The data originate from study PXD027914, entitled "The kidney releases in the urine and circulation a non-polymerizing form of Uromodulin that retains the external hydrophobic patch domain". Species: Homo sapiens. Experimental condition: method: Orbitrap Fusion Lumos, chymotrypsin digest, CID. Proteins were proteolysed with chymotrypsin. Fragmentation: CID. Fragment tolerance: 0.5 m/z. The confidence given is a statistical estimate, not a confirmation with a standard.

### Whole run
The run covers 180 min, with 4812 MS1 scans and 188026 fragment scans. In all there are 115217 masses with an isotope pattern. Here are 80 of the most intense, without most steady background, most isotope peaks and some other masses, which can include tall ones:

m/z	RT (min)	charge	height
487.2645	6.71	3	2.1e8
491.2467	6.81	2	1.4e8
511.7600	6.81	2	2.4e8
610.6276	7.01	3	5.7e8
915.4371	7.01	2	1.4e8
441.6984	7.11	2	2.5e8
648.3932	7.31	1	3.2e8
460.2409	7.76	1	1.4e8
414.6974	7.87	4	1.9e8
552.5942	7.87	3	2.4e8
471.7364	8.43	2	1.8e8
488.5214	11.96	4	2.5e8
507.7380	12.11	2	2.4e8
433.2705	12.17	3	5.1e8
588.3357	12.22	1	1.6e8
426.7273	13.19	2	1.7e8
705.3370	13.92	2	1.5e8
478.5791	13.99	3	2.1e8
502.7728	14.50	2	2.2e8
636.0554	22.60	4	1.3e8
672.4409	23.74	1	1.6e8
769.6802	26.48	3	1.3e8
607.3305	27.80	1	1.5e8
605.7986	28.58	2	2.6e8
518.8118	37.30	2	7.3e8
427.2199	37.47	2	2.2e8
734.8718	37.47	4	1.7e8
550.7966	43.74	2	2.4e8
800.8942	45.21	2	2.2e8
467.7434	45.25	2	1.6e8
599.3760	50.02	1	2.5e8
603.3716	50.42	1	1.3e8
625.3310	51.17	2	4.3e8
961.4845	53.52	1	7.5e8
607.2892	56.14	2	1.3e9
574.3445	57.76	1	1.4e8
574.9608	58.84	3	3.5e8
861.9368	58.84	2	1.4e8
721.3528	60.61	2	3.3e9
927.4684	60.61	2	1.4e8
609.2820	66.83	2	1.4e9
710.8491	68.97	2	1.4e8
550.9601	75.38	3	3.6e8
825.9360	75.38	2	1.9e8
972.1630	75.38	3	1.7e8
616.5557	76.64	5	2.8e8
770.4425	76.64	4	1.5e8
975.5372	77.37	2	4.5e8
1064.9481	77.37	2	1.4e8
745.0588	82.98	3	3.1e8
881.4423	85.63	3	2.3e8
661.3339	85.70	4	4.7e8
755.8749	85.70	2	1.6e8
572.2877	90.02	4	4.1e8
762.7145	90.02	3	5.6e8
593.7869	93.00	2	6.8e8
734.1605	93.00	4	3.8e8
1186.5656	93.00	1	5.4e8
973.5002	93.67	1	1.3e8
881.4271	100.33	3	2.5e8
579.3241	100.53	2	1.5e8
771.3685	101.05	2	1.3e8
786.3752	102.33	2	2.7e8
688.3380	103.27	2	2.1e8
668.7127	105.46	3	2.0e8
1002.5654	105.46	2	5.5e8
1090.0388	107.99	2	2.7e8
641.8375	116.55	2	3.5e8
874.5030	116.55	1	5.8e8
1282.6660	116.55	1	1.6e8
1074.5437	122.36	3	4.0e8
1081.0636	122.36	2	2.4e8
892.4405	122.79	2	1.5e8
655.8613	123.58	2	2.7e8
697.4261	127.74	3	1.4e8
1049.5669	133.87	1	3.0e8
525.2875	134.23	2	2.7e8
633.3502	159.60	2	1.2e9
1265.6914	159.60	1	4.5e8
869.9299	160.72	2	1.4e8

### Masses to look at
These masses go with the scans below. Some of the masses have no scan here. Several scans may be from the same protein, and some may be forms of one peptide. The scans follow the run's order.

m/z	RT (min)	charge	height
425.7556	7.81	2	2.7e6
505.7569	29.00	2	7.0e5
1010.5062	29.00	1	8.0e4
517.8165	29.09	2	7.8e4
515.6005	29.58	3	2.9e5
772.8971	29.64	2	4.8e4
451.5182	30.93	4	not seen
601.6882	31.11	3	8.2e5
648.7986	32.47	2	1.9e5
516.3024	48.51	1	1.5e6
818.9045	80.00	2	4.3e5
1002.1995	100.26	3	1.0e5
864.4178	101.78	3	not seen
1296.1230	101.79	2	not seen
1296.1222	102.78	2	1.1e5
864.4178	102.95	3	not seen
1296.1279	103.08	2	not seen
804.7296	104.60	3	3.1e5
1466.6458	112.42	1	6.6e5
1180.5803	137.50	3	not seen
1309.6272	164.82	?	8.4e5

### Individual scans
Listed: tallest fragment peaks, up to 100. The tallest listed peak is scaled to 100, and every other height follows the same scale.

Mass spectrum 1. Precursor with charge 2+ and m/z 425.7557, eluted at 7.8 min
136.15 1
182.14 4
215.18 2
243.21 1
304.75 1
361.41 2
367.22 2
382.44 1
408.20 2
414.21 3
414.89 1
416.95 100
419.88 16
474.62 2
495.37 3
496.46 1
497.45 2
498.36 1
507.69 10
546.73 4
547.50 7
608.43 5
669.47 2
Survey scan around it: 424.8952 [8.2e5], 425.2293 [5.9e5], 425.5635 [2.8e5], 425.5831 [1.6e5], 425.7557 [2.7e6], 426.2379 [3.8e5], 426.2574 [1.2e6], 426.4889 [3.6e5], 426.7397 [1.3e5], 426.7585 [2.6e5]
What each peak is:
y1	182.14
y3	367.22
y4	495.37
y5	608.43
y6^2	361.41
b2	243.21
b6	669.47
a2	215.18
p-H2O^2	416.95
imm(Y)	136.15
y4 isotope	496.46
Putative IDs:
1. ELIKKGY, probability 90%

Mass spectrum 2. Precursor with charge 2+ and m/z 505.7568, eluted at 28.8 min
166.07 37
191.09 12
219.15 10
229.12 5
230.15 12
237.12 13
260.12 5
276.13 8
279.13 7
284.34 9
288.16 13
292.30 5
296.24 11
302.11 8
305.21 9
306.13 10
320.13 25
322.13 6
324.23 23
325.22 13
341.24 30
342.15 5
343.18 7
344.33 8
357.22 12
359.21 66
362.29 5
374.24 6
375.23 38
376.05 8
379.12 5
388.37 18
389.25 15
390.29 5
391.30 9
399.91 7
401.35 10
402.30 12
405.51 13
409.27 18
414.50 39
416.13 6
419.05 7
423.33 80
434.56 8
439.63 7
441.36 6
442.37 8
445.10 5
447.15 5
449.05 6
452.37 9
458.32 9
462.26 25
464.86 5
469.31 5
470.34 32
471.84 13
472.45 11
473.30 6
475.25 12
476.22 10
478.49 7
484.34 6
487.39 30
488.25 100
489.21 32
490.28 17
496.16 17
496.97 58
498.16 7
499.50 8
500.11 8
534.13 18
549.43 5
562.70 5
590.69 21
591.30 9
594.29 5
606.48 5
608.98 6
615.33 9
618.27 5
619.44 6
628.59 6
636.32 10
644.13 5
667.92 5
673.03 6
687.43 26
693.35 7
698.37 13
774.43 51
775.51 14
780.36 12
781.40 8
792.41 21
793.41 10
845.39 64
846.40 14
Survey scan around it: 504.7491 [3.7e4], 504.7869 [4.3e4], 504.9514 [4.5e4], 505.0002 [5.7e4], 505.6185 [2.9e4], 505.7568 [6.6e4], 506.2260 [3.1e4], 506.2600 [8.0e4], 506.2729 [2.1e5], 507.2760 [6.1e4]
What each peak is:
y1	166.07
y2	237.12
y3	324.23
y6	636.32
y7	792.41
y8^2	470.34
b2	219.15
b3	375.23
b6	687.43
b7	774.43
b8	845.39
b8^2	423.33
y3-H2O	306.13
y6-H2O	618.27
b3-H2O	357.22
a2	191.09
p-H2O^2	496.97
b3 isotope	376.05
b7 isotope	775.51
y7 isotope	793.41
b8 isotope	846.40
Putative IDs:
1. AFRQPSSAF, probability 99%

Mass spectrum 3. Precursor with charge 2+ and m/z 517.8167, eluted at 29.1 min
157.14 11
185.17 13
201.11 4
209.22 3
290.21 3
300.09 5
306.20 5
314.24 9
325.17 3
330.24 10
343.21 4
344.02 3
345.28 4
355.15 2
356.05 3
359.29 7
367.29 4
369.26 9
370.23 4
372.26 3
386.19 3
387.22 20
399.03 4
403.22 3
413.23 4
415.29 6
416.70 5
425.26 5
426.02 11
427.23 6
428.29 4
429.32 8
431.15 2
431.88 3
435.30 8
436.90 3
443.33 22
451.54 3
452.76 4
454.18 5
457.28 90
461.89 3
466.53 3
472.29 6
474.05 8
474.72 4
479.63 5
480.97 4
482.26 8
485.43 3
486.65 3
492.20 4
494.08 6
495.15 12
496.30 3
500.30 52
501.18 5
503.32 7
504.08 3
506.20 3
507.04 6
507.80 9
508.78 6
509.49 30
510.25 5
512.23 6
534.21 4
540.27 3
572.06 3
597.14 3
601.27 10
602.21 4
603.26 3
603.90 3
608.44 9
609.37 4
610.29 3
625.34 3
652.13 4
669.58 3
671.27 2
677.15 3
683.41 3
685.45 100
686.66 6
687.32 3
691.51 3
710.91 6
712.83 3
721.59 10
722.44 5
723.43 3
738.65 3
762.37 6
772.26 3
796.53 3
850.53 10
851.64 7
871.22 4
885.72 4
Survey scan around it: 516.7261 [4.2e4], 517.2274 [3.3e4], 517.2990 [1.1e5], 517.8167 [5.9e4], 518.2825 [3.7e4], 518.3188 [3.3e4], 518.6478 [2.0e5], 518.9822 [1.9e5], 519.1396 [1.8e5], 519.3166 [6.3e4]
What each peak is:
y3	367.29
y5	608.44
y6	721.59
y7	850.53
y7^2	426.02
y8^2	482.26
b2	185.17
b3	314.24
b7	796.53
a2	157.14
y5 isotope	609.37
y6 isotope	722.44
y7 isotope	851.64
Putative IDs:
1. ALELIKKGY, probability 99%

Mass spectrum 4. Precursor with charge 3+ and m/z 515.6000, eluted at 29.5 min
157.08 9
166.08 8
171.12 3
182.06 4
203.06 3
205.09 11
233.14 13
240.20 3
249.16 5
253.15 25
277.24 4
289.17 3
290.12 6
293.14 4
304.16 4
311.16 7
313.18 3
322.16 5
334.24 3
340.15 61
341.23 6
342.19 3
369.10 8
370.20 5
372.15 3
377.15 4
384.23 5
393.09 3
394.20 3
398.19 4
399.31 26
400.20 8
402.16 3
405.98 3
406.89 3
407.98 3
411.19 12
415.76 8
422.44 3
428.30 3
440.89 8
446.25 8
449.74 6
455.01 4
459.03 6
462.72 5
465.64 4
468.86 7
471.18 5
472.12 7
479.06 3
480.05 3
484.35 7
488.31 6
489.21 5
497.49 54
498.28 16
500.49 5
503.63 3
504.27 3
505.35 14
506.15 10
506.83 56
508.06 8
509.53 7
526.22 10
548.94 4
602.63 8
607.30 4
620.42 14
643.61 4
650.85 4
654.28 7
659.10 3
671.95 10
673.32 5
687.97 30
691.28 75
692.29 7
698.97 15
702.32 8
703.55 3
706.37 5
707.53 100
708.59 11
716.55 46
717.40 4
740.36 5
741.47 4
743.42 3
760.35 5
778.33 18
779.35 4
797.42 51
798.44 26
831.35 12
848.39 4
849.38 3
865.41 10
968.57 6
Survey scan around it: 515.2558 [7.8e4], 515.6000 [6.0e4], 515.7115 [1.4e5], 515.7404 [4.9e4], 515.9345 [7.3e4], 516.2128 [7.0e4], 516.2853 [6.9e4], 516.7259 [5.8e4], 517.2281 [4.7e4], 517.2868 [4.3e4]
What each peak is:
y2	203.06
y3	334.24
y6	706.37
y10^2	602.63
y12^2	687.97
y13^2	716.55
b2	171.12
b5	497.49
b9	968.57
b12^2	671.95
b13^2	707.53
y7^2 or b8-H2O^2	411.19
Putative IDs:
1. IGGLRNNNEKDMAL, probability 99%

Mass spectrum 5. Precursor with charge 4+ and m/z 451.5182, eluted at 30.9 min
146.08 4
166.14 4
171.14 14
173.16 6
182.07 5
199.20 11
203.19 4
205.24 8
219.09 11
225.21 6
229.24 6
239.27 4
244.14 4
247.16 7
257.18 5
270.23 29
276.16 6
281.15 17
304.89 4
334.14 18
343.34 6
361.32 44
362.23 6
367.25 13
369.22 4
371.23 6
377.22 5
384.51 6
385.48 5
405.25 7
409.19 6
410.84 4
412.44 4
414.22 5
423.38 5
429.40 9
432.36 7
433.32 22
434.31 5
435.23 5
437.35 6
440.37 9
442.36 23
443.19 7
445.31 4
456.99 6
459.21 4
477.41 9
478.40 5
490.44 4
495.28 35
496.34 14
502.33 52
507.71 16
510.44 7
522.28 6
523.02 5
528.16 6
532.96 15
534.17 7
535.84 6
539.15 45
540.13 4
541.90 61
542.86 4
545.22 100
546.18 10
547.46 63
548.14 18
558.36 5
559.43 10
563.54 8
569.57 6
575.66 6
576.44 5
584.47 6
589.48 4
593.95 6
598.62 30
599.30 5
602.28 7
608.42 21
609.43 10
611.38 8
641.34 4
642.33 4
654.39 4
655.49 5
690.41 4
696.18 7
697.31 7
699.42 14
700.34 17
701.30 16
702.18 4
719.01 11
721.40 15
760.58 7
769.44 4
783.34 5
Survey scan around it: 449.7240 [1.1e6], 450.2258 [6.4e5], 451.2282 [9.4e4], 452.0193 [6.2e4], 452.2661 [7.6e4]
Against scan 3, the neutral mass is about 768.42 Da heavier. Recurring here: that scan's y3, y5 and y6.
What each peak is:
y1	182.07
y3	367.25
y4	495.28
y5	608.42
y6	721.40
y6^2	361.32
y13^3	502.33
y14^3	545.22
b2	171.14
b7	769.44
b8^3	281.15
b9^2	477.41
b10^2	541.90
b11^2	598.62
b13^2	719.01
b10-H2O^2	532.96
y4 isotope	496.34
y5 isotope	609.43
Putative IDs:
1. GLEKRQGALELIKKGY, probability 99%

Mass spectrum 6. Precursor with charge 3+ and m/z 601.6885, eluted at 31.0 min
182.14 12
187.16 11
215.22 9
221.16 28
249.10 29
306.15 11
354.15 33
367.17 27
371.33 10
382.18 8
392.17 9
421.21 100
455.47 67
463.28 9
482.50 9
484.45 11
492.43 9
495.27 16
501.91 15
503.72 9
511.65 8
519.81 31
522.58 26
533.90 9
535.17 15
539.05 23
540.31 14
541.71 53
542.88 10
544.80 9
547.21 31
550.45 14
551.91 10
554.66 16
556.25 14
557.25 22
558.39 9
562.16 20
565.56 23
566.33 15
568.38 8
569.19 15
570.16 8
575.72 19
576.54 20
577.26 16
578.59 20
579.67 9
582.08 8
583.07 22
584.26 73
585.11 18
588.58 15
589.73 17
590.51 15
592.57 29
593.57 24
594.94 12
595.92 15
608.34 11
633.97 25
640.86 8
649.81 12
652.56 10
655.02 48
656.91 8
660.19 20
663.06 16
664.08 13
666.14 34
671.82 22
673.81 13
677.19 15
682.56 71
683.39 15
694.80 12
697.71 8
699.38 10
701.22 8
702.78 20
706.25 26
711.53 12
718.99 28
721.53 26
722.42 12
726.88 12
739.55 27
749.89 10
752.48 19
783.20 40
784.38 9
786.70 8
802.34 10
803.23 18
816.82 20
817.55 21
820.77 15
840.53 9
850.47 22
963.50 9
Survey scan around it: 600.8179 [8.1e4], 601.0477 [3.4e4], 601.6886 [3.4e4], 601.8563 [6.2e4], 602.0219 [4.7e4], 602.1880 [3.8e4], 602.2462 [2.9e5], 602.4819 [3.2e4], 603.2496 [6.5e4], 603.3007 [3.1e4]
The same neutral mass as scan 5, in a different charge state and at about the same time. Recurring here: scan 5's b10^2, b13^2, y1, y3, y4, y5 and y6.
What each peak is:
y1	182.14
y3	367.17
y4	495.27
y5	608.34
y6	721.53
y7	850.47
y8	963.50
y8^2	482.50
b5	584.26
b8	840.53
b8^2	421.21
b10^2	541.71
b12^2	655.02
b13^2	718.99
b14^2	783.20
y13^2 or b7-NH3	752.48
b5 isotope	585.11
y6 isotope	722.42
Putative IDs:
1. GLEKRQGALELIKKGY, probability 99%

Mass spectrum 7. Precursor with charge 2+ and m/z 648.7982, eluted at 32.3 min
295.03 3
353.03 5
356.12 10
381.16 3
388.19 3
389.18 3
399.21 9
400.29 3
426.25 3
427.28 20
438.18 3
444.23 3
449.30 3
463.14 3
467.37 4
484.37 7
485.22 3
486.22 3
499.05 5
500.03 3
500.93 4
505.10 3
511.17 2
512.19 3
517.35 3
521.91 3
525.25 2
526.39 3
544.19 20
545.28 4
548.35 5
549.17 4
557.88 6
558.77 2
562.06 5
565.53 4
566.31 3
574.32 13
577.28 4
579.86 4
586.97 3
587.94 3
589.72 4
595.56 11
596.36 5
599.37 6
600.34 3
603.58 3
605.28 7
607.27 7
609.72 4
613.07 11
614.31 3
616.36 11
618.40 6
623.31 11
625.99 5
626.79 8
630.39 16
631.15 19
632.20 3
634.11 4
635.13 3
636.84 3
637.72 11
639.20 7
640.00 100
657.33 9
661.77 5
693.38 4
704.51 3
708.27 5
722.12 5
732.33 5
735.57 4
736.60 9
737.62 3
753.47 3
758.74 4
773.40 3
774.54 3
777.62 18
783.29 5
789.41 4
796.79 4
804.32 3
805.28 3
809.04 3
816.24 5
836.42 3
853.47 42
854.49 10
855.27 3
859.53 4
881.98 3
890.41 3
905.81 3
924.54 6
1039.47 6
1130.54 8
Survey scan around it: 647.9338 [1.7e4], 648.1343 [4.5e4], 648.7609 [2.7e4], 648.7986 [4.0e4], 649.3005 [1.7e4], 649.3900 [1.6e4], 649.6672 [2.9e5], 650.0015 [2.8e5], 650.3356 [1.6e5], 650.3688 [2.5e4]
What each peak is:
y4	544.19
y5	657.33
y7	853.47
y8	924.54
y9	1039.47
b4	444.23
b7	753.47
b8	890.41
b10^2	574.32
b3-NH3	356.12
b4-H2O	426.25
b6-NH3	623.31
b10-NH3	1130.54
b4-NH3 or y7^2	427.28
p-H2O^2	640.00
y4 isotope	545.28
y7 isotope	854.49
Putative IDs:
1. QEDAPVIHQEM, probability 99%

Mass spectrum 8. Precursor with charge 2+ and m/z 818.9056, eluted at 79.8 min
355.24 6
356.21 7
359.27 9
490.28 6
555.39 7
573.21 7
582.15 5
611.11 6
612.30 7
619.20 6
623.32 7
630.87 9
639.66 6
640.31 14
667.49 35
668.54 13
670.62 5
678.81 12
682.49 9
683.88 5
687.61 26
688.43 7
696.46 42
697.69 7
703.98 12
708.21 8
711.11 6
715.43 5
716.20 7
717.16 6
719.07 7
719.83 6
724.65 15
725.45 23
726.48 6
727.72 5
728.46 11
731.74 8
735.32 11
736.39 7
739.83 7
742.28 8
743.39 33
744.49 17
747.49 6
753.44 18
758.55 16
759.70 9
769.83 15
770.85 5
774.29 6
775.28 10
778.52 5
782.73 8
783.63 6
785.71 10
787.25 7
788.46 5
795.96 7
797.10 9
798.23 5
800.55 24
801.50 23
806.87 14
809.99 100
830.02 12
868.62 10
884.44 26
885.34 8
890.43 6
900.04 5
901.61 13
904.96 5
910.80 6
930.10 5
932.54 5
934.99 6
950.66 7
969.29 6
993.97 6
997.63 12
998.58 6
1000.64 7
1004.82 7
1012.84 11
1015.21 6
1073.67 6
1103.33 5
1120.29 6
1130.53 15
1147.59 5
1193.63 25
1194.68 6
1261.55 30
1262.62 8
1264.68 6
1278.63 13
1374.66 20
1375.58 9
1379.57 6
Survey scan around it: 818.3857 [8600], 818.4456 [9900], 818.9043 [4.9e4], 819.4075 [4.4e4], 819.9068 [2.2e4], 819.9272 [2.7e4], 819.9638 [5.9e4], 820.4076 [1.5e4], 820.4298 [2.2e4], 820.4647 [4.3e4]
Compared with scan 7, this peptide measures about 340.21 Da heavier. Recurring here: scan 7's b7 and b8. Shifted by that mass: that scan's y4 to 884.44 (y8 here), y5 to 997.63 (y9 here), y7 to 1193.63 (y11 here), y8 to 1264.68 (y12 here).
What each peak is:
y4	359.27
y5	490.28
y8	884.44
y9	997.63
y11	1193.63
y12	1264.68
b6	640.31
b7	753.44
b8	890.43
b10	1147.59
b11	1278.63
b12^2	696.46
b3-NH3	356.21
b6-NH3	623.32
b7-H2O	735.32
b10-NH3	1130.53
b11-NH3	1261.55
b12-NH3	1374.66
a6	612.30
p-H2O^2	809.99
y8 isotope	885.34
y9 isotope	998.58
y11 isotope	1194.68
b11-NH3 isotope	1262.62
b12-NH3 isotope	1375.58
Putative IDs:
1. QEDAPVIHQEMIGGL, probability 99%

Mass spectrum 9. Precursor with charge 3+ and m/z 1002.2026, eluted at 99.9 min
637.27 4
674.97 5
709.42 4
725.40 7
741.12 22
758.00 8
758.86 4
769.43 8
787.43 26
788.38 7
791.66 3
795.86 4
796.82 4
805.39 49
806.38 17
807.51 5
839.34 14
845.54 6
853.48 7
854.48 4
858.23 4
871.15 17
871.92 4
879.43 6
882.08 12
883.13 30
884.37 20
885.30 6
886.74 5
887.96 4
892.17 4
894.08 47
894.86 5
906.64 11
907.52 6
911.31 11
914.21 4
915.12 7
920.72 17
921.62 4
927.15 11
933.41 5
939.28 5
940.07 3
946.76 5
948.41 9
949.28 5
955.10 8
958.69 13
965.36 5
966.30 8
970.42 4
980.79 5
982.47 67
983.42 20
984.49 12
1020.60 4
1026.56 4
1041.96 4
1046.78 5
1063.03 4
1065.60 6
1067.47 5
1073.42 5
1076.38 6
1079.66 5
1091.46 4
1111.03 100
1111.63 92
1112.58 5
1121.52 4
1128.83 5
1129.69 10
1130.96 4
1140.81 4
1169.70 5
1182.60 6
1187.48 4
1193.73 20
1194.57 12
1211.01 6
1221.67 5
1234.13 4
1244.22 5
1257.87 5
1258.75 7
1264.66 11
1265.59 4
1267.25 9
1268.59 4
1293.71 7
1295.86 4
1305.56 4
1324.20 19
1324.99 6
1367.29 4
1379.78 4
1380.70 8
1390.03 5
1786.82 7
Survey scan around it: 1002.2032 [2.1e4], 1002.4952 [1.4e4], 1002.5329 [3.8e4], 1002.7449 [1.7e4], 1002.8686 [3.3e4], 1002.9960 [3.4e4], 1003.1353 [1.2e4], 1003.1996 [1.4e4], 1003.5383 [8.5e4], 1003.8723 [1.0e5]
What each peak is:
y12	1264.66
y13	1379.78
y21^2	1140.81
y23^2	1268.59
y25^3	927.15
b6	725.40
b7	853.48
b9	1065.60
b11	1221.67
b15^2	871.15
b16^2	906.64
b17^2	955.10
b20^2	1129.69
b22^3	839.34
b24^3	920.72
b23^3 or y24-H2O^3	883.13
b26^3 or y26-H2O^3	958.69
y11 or b21^2	1193.73
b7 isotope	854.48
y12 isotope	1265.59
Putative IDs:
1. LILEKQKPDGVFQEDAPVIHQEMIGGL, probability 98%

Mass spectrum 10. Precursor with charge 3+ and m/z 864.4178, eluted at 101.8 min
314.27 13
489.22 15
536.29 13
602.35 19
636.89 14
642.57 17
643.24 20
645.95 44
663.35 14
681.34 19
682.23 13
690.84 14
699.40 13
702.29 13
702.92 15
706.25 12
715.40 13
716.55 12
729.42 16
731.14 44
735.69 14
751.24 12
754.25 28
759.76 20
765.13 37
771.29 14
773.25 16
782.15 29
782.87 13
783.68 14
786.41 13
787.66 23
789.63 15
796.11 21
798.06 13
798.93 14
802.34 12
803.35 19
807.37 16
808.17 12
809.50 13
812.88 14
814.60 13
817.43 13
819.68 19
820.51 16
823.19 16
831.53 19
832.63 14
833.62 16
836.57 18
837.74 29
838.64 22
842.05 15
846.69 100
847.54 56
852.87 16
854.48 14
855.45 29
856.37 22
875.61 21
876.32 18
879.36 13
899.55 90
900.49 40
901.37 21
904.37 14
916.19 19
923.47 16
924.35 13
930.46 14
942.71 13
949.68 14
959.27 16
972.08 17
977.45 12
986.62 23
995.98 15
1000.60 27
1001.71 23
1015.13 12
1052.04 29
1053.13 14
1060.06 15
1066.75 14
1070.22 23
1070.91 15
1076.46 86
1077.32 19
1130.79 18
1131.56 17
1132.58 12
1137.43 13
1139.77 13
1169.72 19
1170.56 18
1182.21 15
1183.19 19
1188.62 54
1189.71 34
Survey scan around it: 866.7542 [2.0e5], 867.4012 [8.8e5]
What each peak is:
y4	489.22
y5	602.35
y7	802.34
y8	899.55
y9	1000.60
y11	1188.62
y14^2	782.15
y21^2	1139.77
b3	314.27
b7	715.40
b12^2	645.95
b14^2	731.14
b20^2	1052.04
y8 isotope	900.49
y11 isotope	1189.71
Putative IDs:
1. IVTPSGC(cam)GEQNM(ox)IGMTPTVIAVHY, probability 99%

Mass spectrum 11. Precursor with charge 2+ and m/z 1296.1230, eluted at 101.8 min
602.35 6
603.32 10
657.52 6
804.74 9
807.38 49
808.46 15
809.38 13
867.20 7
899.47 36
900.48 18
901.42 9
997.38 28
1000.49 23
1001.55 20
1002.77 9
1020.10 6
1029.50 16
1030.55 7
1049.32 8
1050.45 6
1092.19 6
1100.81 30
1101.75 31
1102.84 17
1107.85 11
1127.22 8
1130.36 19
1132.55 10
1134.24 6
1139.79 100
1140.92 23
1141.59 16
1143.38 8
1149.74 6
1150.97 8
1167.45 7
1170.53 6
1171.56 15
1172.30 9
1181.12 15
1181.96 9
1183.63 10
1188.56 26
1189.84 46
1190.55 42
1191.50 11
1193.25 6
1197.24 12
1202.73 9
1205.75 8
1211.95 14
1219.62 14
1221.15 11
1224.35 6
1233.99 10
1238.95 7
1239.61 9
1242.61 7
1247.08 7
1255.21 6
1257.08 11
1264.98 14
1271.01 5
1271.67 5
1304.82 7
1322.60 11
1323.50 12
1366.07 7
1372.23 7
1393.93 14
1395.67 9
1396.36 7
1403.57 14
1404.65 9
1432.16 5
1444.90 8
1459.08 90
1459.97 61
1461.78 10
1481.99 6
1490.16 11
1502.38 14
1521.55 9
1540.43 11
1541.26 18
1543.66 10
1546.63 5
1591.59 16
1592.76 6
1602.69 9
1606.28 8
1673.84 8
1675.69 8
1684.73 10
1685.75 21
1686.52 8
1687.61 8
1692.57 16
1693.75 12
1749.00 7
Same neutral mass as scan 10, at another charge and at about the same time. The peaks in common include that scan's y5, y8, y9, y11 and y21^2.
What each peak is:
y5	602.35
y8	899.47
y9	1000.49
y11	1188.56
y21^2	1139.79
y22^2	1189.84
y23^2	1239.61
b10	1029.50
b11	1143.38
b13	1403.57
b15	1591.59
b16	1692.57
y11-H2O	1170.53
y15-NH3	1673.84
b16-NH3	1675.69
y8 isotope	900.48
b10 isotope	1030.55
b13 isotope	1404.65
b15 isotope	1592.76
b16 isotope	1693.75
Putative IDs:
1. IVTPSGC(cam)GEQNM(ox)IGMTPTVIAVHY, probability 90%

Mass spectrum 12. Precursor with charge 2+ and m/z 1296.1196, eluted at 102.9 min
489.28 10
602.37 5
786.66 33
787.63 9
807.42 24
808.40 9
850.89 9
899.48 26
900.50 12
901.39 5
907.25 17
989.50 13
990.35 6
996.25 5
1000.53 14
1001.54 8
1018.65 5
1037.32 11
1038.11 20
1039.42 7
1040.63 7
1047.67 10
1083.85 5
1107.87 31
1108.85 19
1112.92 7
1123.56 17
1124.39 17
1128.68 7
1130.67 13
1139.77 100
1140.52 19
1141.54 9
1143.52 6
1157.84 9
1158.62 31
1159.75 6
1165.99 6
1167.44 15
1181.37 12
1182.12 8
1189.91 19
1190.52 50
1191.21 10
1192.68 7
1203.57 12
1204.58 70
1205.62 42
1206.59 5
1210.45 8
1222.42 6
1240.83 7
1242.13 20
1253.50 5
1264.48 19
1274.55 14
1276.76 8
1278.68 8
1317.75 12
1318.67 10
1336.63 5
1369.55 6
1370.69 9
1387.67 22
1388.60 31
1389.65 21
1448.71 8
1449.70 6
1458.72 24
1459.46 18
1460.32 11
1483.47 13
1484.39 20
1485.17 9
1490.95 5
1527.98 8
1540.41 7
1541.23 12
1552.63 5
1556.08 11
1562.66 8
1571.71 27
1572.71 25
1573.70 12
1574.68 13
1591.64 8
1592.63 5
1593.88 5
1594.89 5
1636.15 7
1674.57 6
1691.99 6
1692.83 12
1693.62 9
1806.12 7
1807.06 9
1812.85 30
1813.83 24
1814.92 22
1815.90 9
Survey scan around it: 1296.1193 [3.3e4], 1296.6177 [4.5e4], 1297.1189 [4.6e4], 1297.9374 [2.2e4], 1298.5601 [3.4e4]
The same precursor as scan 11. A modification may sit on another residue here, which would move the fragments between the two sites. Shared peaks include that scan's b11, b15, b16, y5, y8, y9 and y21^2.
What each peak is:
y4	489.28
y5	602.37
y8	899.48
y9	1000.53
y11	1204.58
y12	1317.75
y13	1448.71
y14	1562.66
y19^2	1047.67
y21^2	1139.77
y22^2	1190.52
b11	1143.52
b12	1274.55
b13	1387.67
b15	1591.64
b16	1692.83
b13-H2O	1369.55
b13-NH3	1370.69
b15-NH3	1574.68
b16-H2O	1674.57
y8 isotope	900.50
y11 isotope	1205.62
y12 isotope	1318.67
y13 isotope	1449.70
b15 isotope	1592.63
Putative IDs:
1. IVTPSGC(cam)GEQNMIGM(ox)TPTVIAVHY, probability 99%

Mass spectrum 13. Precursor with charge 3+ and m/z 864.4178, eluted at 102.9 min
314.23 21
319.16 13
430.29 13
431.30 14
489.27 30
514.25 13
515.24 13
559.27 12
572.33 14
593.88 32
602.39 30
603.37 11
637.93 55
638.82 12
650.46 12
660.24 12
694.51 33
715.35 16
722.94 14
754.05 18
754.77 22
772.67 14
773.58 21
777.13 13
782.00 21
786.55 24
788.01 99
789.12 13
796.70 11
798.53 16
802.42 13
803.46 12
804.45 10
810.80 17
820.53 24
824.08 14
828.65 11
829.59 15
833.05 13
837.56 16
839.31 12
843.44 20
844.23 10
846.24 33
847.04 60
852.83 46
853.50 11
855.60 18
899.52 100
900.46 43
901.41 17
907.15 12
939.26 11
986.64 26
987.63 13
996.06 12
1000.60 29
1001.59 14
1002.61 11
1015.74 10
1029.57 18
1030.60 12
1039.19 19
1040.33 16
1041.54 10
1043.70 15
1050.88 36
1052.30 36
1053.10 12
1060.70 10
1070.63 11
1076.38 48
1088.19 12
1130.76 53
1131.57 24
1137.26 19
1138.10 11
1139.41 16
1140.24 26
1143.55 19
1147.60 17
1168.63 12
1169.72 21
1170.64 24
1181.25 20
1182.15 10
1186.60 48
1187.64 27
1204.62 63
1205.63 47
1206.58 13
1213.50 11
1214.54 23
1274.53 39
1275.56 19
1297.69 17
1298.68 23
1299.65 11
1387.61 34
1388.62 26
The same precursor as scan 10. A modification may sit on another residue here, which would move the fragments between the two sites. Shared peaks include scan 10's b7, b20^2, y4, y5, y7, y8, y9 and y14^2.
What each peak is:
y2	319.16
y4	489.27
y5	602.39
y7	802.42
y8	899.52
y9	1000.60
y10	1147.60
y11	1204.62
y14^2	782.00
y15^2	846.24
y17^2	939.26
b3	314.23
b7	715.35
b10	1029.57
b11	1143.55
b12	1274.53
b12^2	637.93
b13	1387.61
b13^2	694.51
b14^2	722.94
b16^2	847.04
b20^2	1052.30
b22^2	1137.26
y11-H2O	1186.60
b19-H2O^2	986.64
y5 isotope	603.37
y8 isotope	900.46
y9 isotope	1001.59
b10 isotope	1030.60
y11-H2O isotope	1187.64
b12 isotope	1275.56
b13 isotope	1388.62
Putative IDs:
1. IVTPSGC(cam)GEQNMIGM(ox)TPTVIAVHY, probability 99%

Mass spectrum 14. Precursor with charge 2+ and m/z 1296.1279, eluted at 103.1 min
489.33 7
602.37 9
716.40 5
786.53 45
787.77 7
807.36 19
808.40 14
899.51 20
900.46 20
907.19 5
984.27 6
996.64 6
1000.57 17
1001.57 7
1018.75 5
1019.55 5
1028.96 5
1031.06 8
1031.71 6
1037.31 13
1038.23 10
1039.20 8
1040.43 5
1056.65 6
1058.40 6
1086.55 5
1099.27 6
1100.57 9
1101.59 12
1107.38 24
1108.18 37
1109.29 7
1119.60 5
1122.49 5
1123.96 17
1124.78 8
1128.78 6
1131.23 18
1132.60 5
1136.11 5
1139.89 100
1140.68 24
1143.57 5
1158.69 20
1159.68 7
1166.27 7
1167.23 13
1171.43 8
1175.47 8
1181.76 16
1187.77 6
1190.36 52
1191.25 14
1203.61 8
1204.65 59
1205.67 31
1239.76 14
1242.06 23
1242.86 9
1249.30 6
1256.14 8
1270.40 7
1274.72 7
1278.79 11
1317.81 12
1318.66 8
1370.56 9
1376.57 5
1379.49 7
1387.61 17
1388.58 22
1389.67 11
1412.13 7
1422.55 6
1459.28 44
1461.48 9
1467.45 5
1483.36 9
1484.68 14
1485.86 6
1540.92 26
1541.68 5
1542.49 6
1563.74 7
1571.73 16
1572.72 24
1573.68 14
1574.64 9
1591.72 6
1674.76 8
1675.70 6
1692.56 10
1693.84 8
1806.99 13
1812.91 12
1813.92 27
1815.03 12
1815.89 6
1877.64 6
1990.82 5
The same neutral mass as scan 10, in a different charge state. A modification may sit on another residue here, which would move the fragments between the two sites. The peaks in common include that scan's y4, y5, y8, y9 and y21^2.
What each peak is:
y4	489.33
y5	602.37
y8	899.51
y9	1000.57
y11	1204.65
y12	1317.81
y21^2	1139.89
y22^2	1190.36
y23^2	1239.76
b11	1143.57
b12	1274.72
b13	1387.61
b15	1591.72
b16	1692.56
b13-NH3	1370.56
b16-H2O	1674.76
a15	1563.74
y11 isotope	1205.67
y12 isotope	1318.66
Putative IDs:
1. IVTPSGC(cam)GEQNMIGM(ox)TPTVIAVHY, probability 90%

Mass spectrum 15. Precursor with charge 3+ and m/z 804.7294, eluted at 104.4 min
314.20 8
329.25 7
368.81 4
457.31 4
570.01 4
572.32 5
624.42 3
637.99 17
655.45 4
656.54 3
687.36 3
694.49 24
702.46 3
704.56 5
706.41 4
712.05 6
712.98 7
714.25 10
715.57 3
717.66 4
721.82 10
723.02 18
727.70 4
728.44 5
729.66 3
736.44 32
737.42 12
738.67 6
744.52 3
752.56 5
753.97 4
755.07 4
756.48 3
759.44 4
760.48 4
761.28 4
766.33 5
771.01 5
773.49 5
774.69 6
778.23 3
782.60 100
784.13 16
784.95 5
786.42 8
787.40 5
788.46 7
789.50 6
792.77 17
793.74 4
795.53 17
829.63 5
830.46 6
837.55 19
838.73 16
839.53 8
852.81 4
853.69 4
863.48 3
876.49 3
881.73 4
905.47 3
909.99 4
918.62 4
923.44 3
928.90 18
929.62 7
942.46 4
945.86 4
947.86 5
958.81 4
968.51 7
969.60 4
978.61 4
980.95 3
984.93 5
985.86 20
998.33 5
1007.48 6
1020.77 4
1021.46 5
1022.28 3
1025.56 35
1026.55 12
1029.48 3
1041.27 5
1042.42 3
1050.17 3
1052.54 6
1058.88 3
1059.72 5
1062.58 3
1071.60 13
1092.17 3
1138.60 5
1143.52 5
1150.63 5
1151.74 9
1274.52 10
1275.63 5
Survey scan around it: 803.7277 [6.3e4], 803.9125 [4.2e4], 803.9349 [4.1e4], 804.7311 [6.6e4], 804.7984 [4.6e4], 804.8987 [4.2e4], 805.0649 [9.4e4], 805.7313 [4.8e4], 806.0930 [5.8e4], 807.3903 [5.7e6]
Relative to scan 12, the neutral mass is about 179.06 Da lighter. Shared peaks include that scan's b11 and b12. Shifted by that mass: that scan's y11 to 1025.56 (y10 here), y12 to 1138.60 (y11 here).
What each peak is:
y7	736.44
y8	837.55
y9	968.51
y10	1025.56
y11	1138.60
b3	314.20
b10	1029.48
b11	1143.52
b12	1274.52
b12^2	637.99
b13^2	694.49
b14^2	723.02
b18-H2O^2	928.90
y7 isotope	737.42
y9 isotope	969.60
y10 isotope	1026.55
b12 isotope	1275.63
Putative IDs:
1. IVTPSGC(cam)GEQNMIGMTPTVIAVH, probability 99%

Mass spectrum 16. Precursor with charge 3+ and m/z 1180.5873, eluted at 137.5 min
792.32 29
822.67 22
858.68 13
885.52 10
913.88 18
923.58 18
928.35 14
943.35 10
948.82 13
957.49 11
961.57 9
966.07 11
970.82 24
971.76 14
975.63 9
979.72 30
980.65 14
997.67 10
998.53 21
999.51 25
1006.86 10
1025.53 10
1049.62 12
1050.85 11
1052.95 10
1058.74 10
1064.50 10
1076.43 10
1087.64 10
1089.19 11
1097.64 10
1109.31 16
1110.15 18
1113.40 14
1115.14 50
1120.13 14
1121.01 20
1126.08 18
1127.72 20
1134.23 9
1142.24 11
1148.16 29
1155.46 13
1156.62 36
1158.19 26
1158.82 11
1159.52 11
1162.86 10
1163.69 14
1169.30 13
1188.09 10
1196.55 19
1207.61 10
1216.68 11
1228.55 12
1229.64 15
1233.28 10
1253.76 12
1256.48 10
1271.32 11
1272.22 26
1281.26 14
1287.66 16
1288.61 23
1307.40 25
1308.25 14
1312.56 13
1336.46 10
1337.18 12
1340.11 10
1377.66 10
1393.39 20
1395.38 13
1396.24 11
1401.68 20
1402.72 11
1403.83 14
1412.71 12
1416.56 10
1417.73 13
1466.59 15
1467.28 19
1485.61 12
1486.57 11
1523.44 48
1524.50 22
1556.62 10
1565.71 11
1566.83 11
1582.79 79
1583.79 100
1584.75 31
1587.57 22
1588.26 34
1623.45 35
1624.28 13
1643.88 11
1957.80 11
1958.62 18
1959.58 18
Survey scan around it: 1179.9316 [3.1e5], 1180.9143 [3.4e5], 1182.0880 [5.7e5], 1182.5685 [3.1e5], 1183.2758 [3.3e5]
What each peak is:
y8	928.35
y9	999.51
y11	1228.55
y15	1582.79
b8	885.52
b11	1287.66
b14	1643.88
b17^2	979.72
b21^2	1156.62
b23^2	1271.32
b29^2	1587.57
b9 or y19^2	998.53
y14 or y27^2	1485.61
Putative IDs:
1. ISLQEAKDIC(cam)EEQVNSLPGSITKAGDFLEANY, probability 90%

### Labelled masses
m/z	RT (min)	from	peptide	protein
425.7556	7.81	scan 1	ELIKKGY	C3
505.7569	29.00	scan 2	AFRQPSSAF	C3
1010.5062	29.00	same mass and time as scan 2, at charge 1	AFRQPSSAF	C3
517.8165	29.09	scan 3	ALELIKKGY	C3
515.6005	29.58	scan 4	IGGLRNNNEKDMAL	C3
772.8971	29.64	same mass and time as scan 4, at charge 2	IGGLRNNNEKDMAL	C3
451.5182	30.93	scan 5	GLEKRQGALELIKKGY	C3
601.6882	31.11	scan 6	GLEKRQGALELIKKGY	C3
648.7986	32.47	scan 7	QEDAPVIHQEM	C3
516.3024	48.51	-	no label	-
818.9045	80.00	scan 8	QEDAPVIHQEMIGGL	C3
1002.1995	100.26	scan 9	LILEKQKPDGVFQEDAPVIHQEMIGGL	C3
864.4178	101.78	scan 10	IVTPSGC(cam)GEQNM(ox)IGMTPTVIAVHY	C3
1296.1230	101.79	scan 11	IVTPSGC(cam)GEQNM(ox)IGMTPTVIAVHY	C3
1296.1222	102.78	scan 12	IVTPSGC(cam)GEQNMIGM(ox)TPTVIAVHY	C3
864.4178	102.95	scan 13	IVTPSGC(cam)GEQNMIGM(ox)TPTVIAVHY	C3
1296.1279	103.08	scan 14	IVTPSGC(cam)GEQNMIGM(ox)TPTVIAVHY	C3
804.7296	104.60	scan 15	IVTPSGC(cam)GEQNMIGMTPTVIAVH	C3
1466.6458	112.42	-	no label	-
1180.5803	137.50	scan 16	ISLQEAKDIC(cam)EEQVNSLPGSITKAGDFLEANY	C3
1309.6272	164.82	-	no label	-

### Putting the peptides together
- Scans 1, 2, 3, 4, 5, 6, 7, 8, 9, 10, 11, 12, 13, 14, 15 and 16: 11 peptides of Complement C3 (C3, P01024). These scans cover residues 1004-1027, 1038-1053, 1058-1066, 1107-1143 and 1149-1180 of its 1663 residues.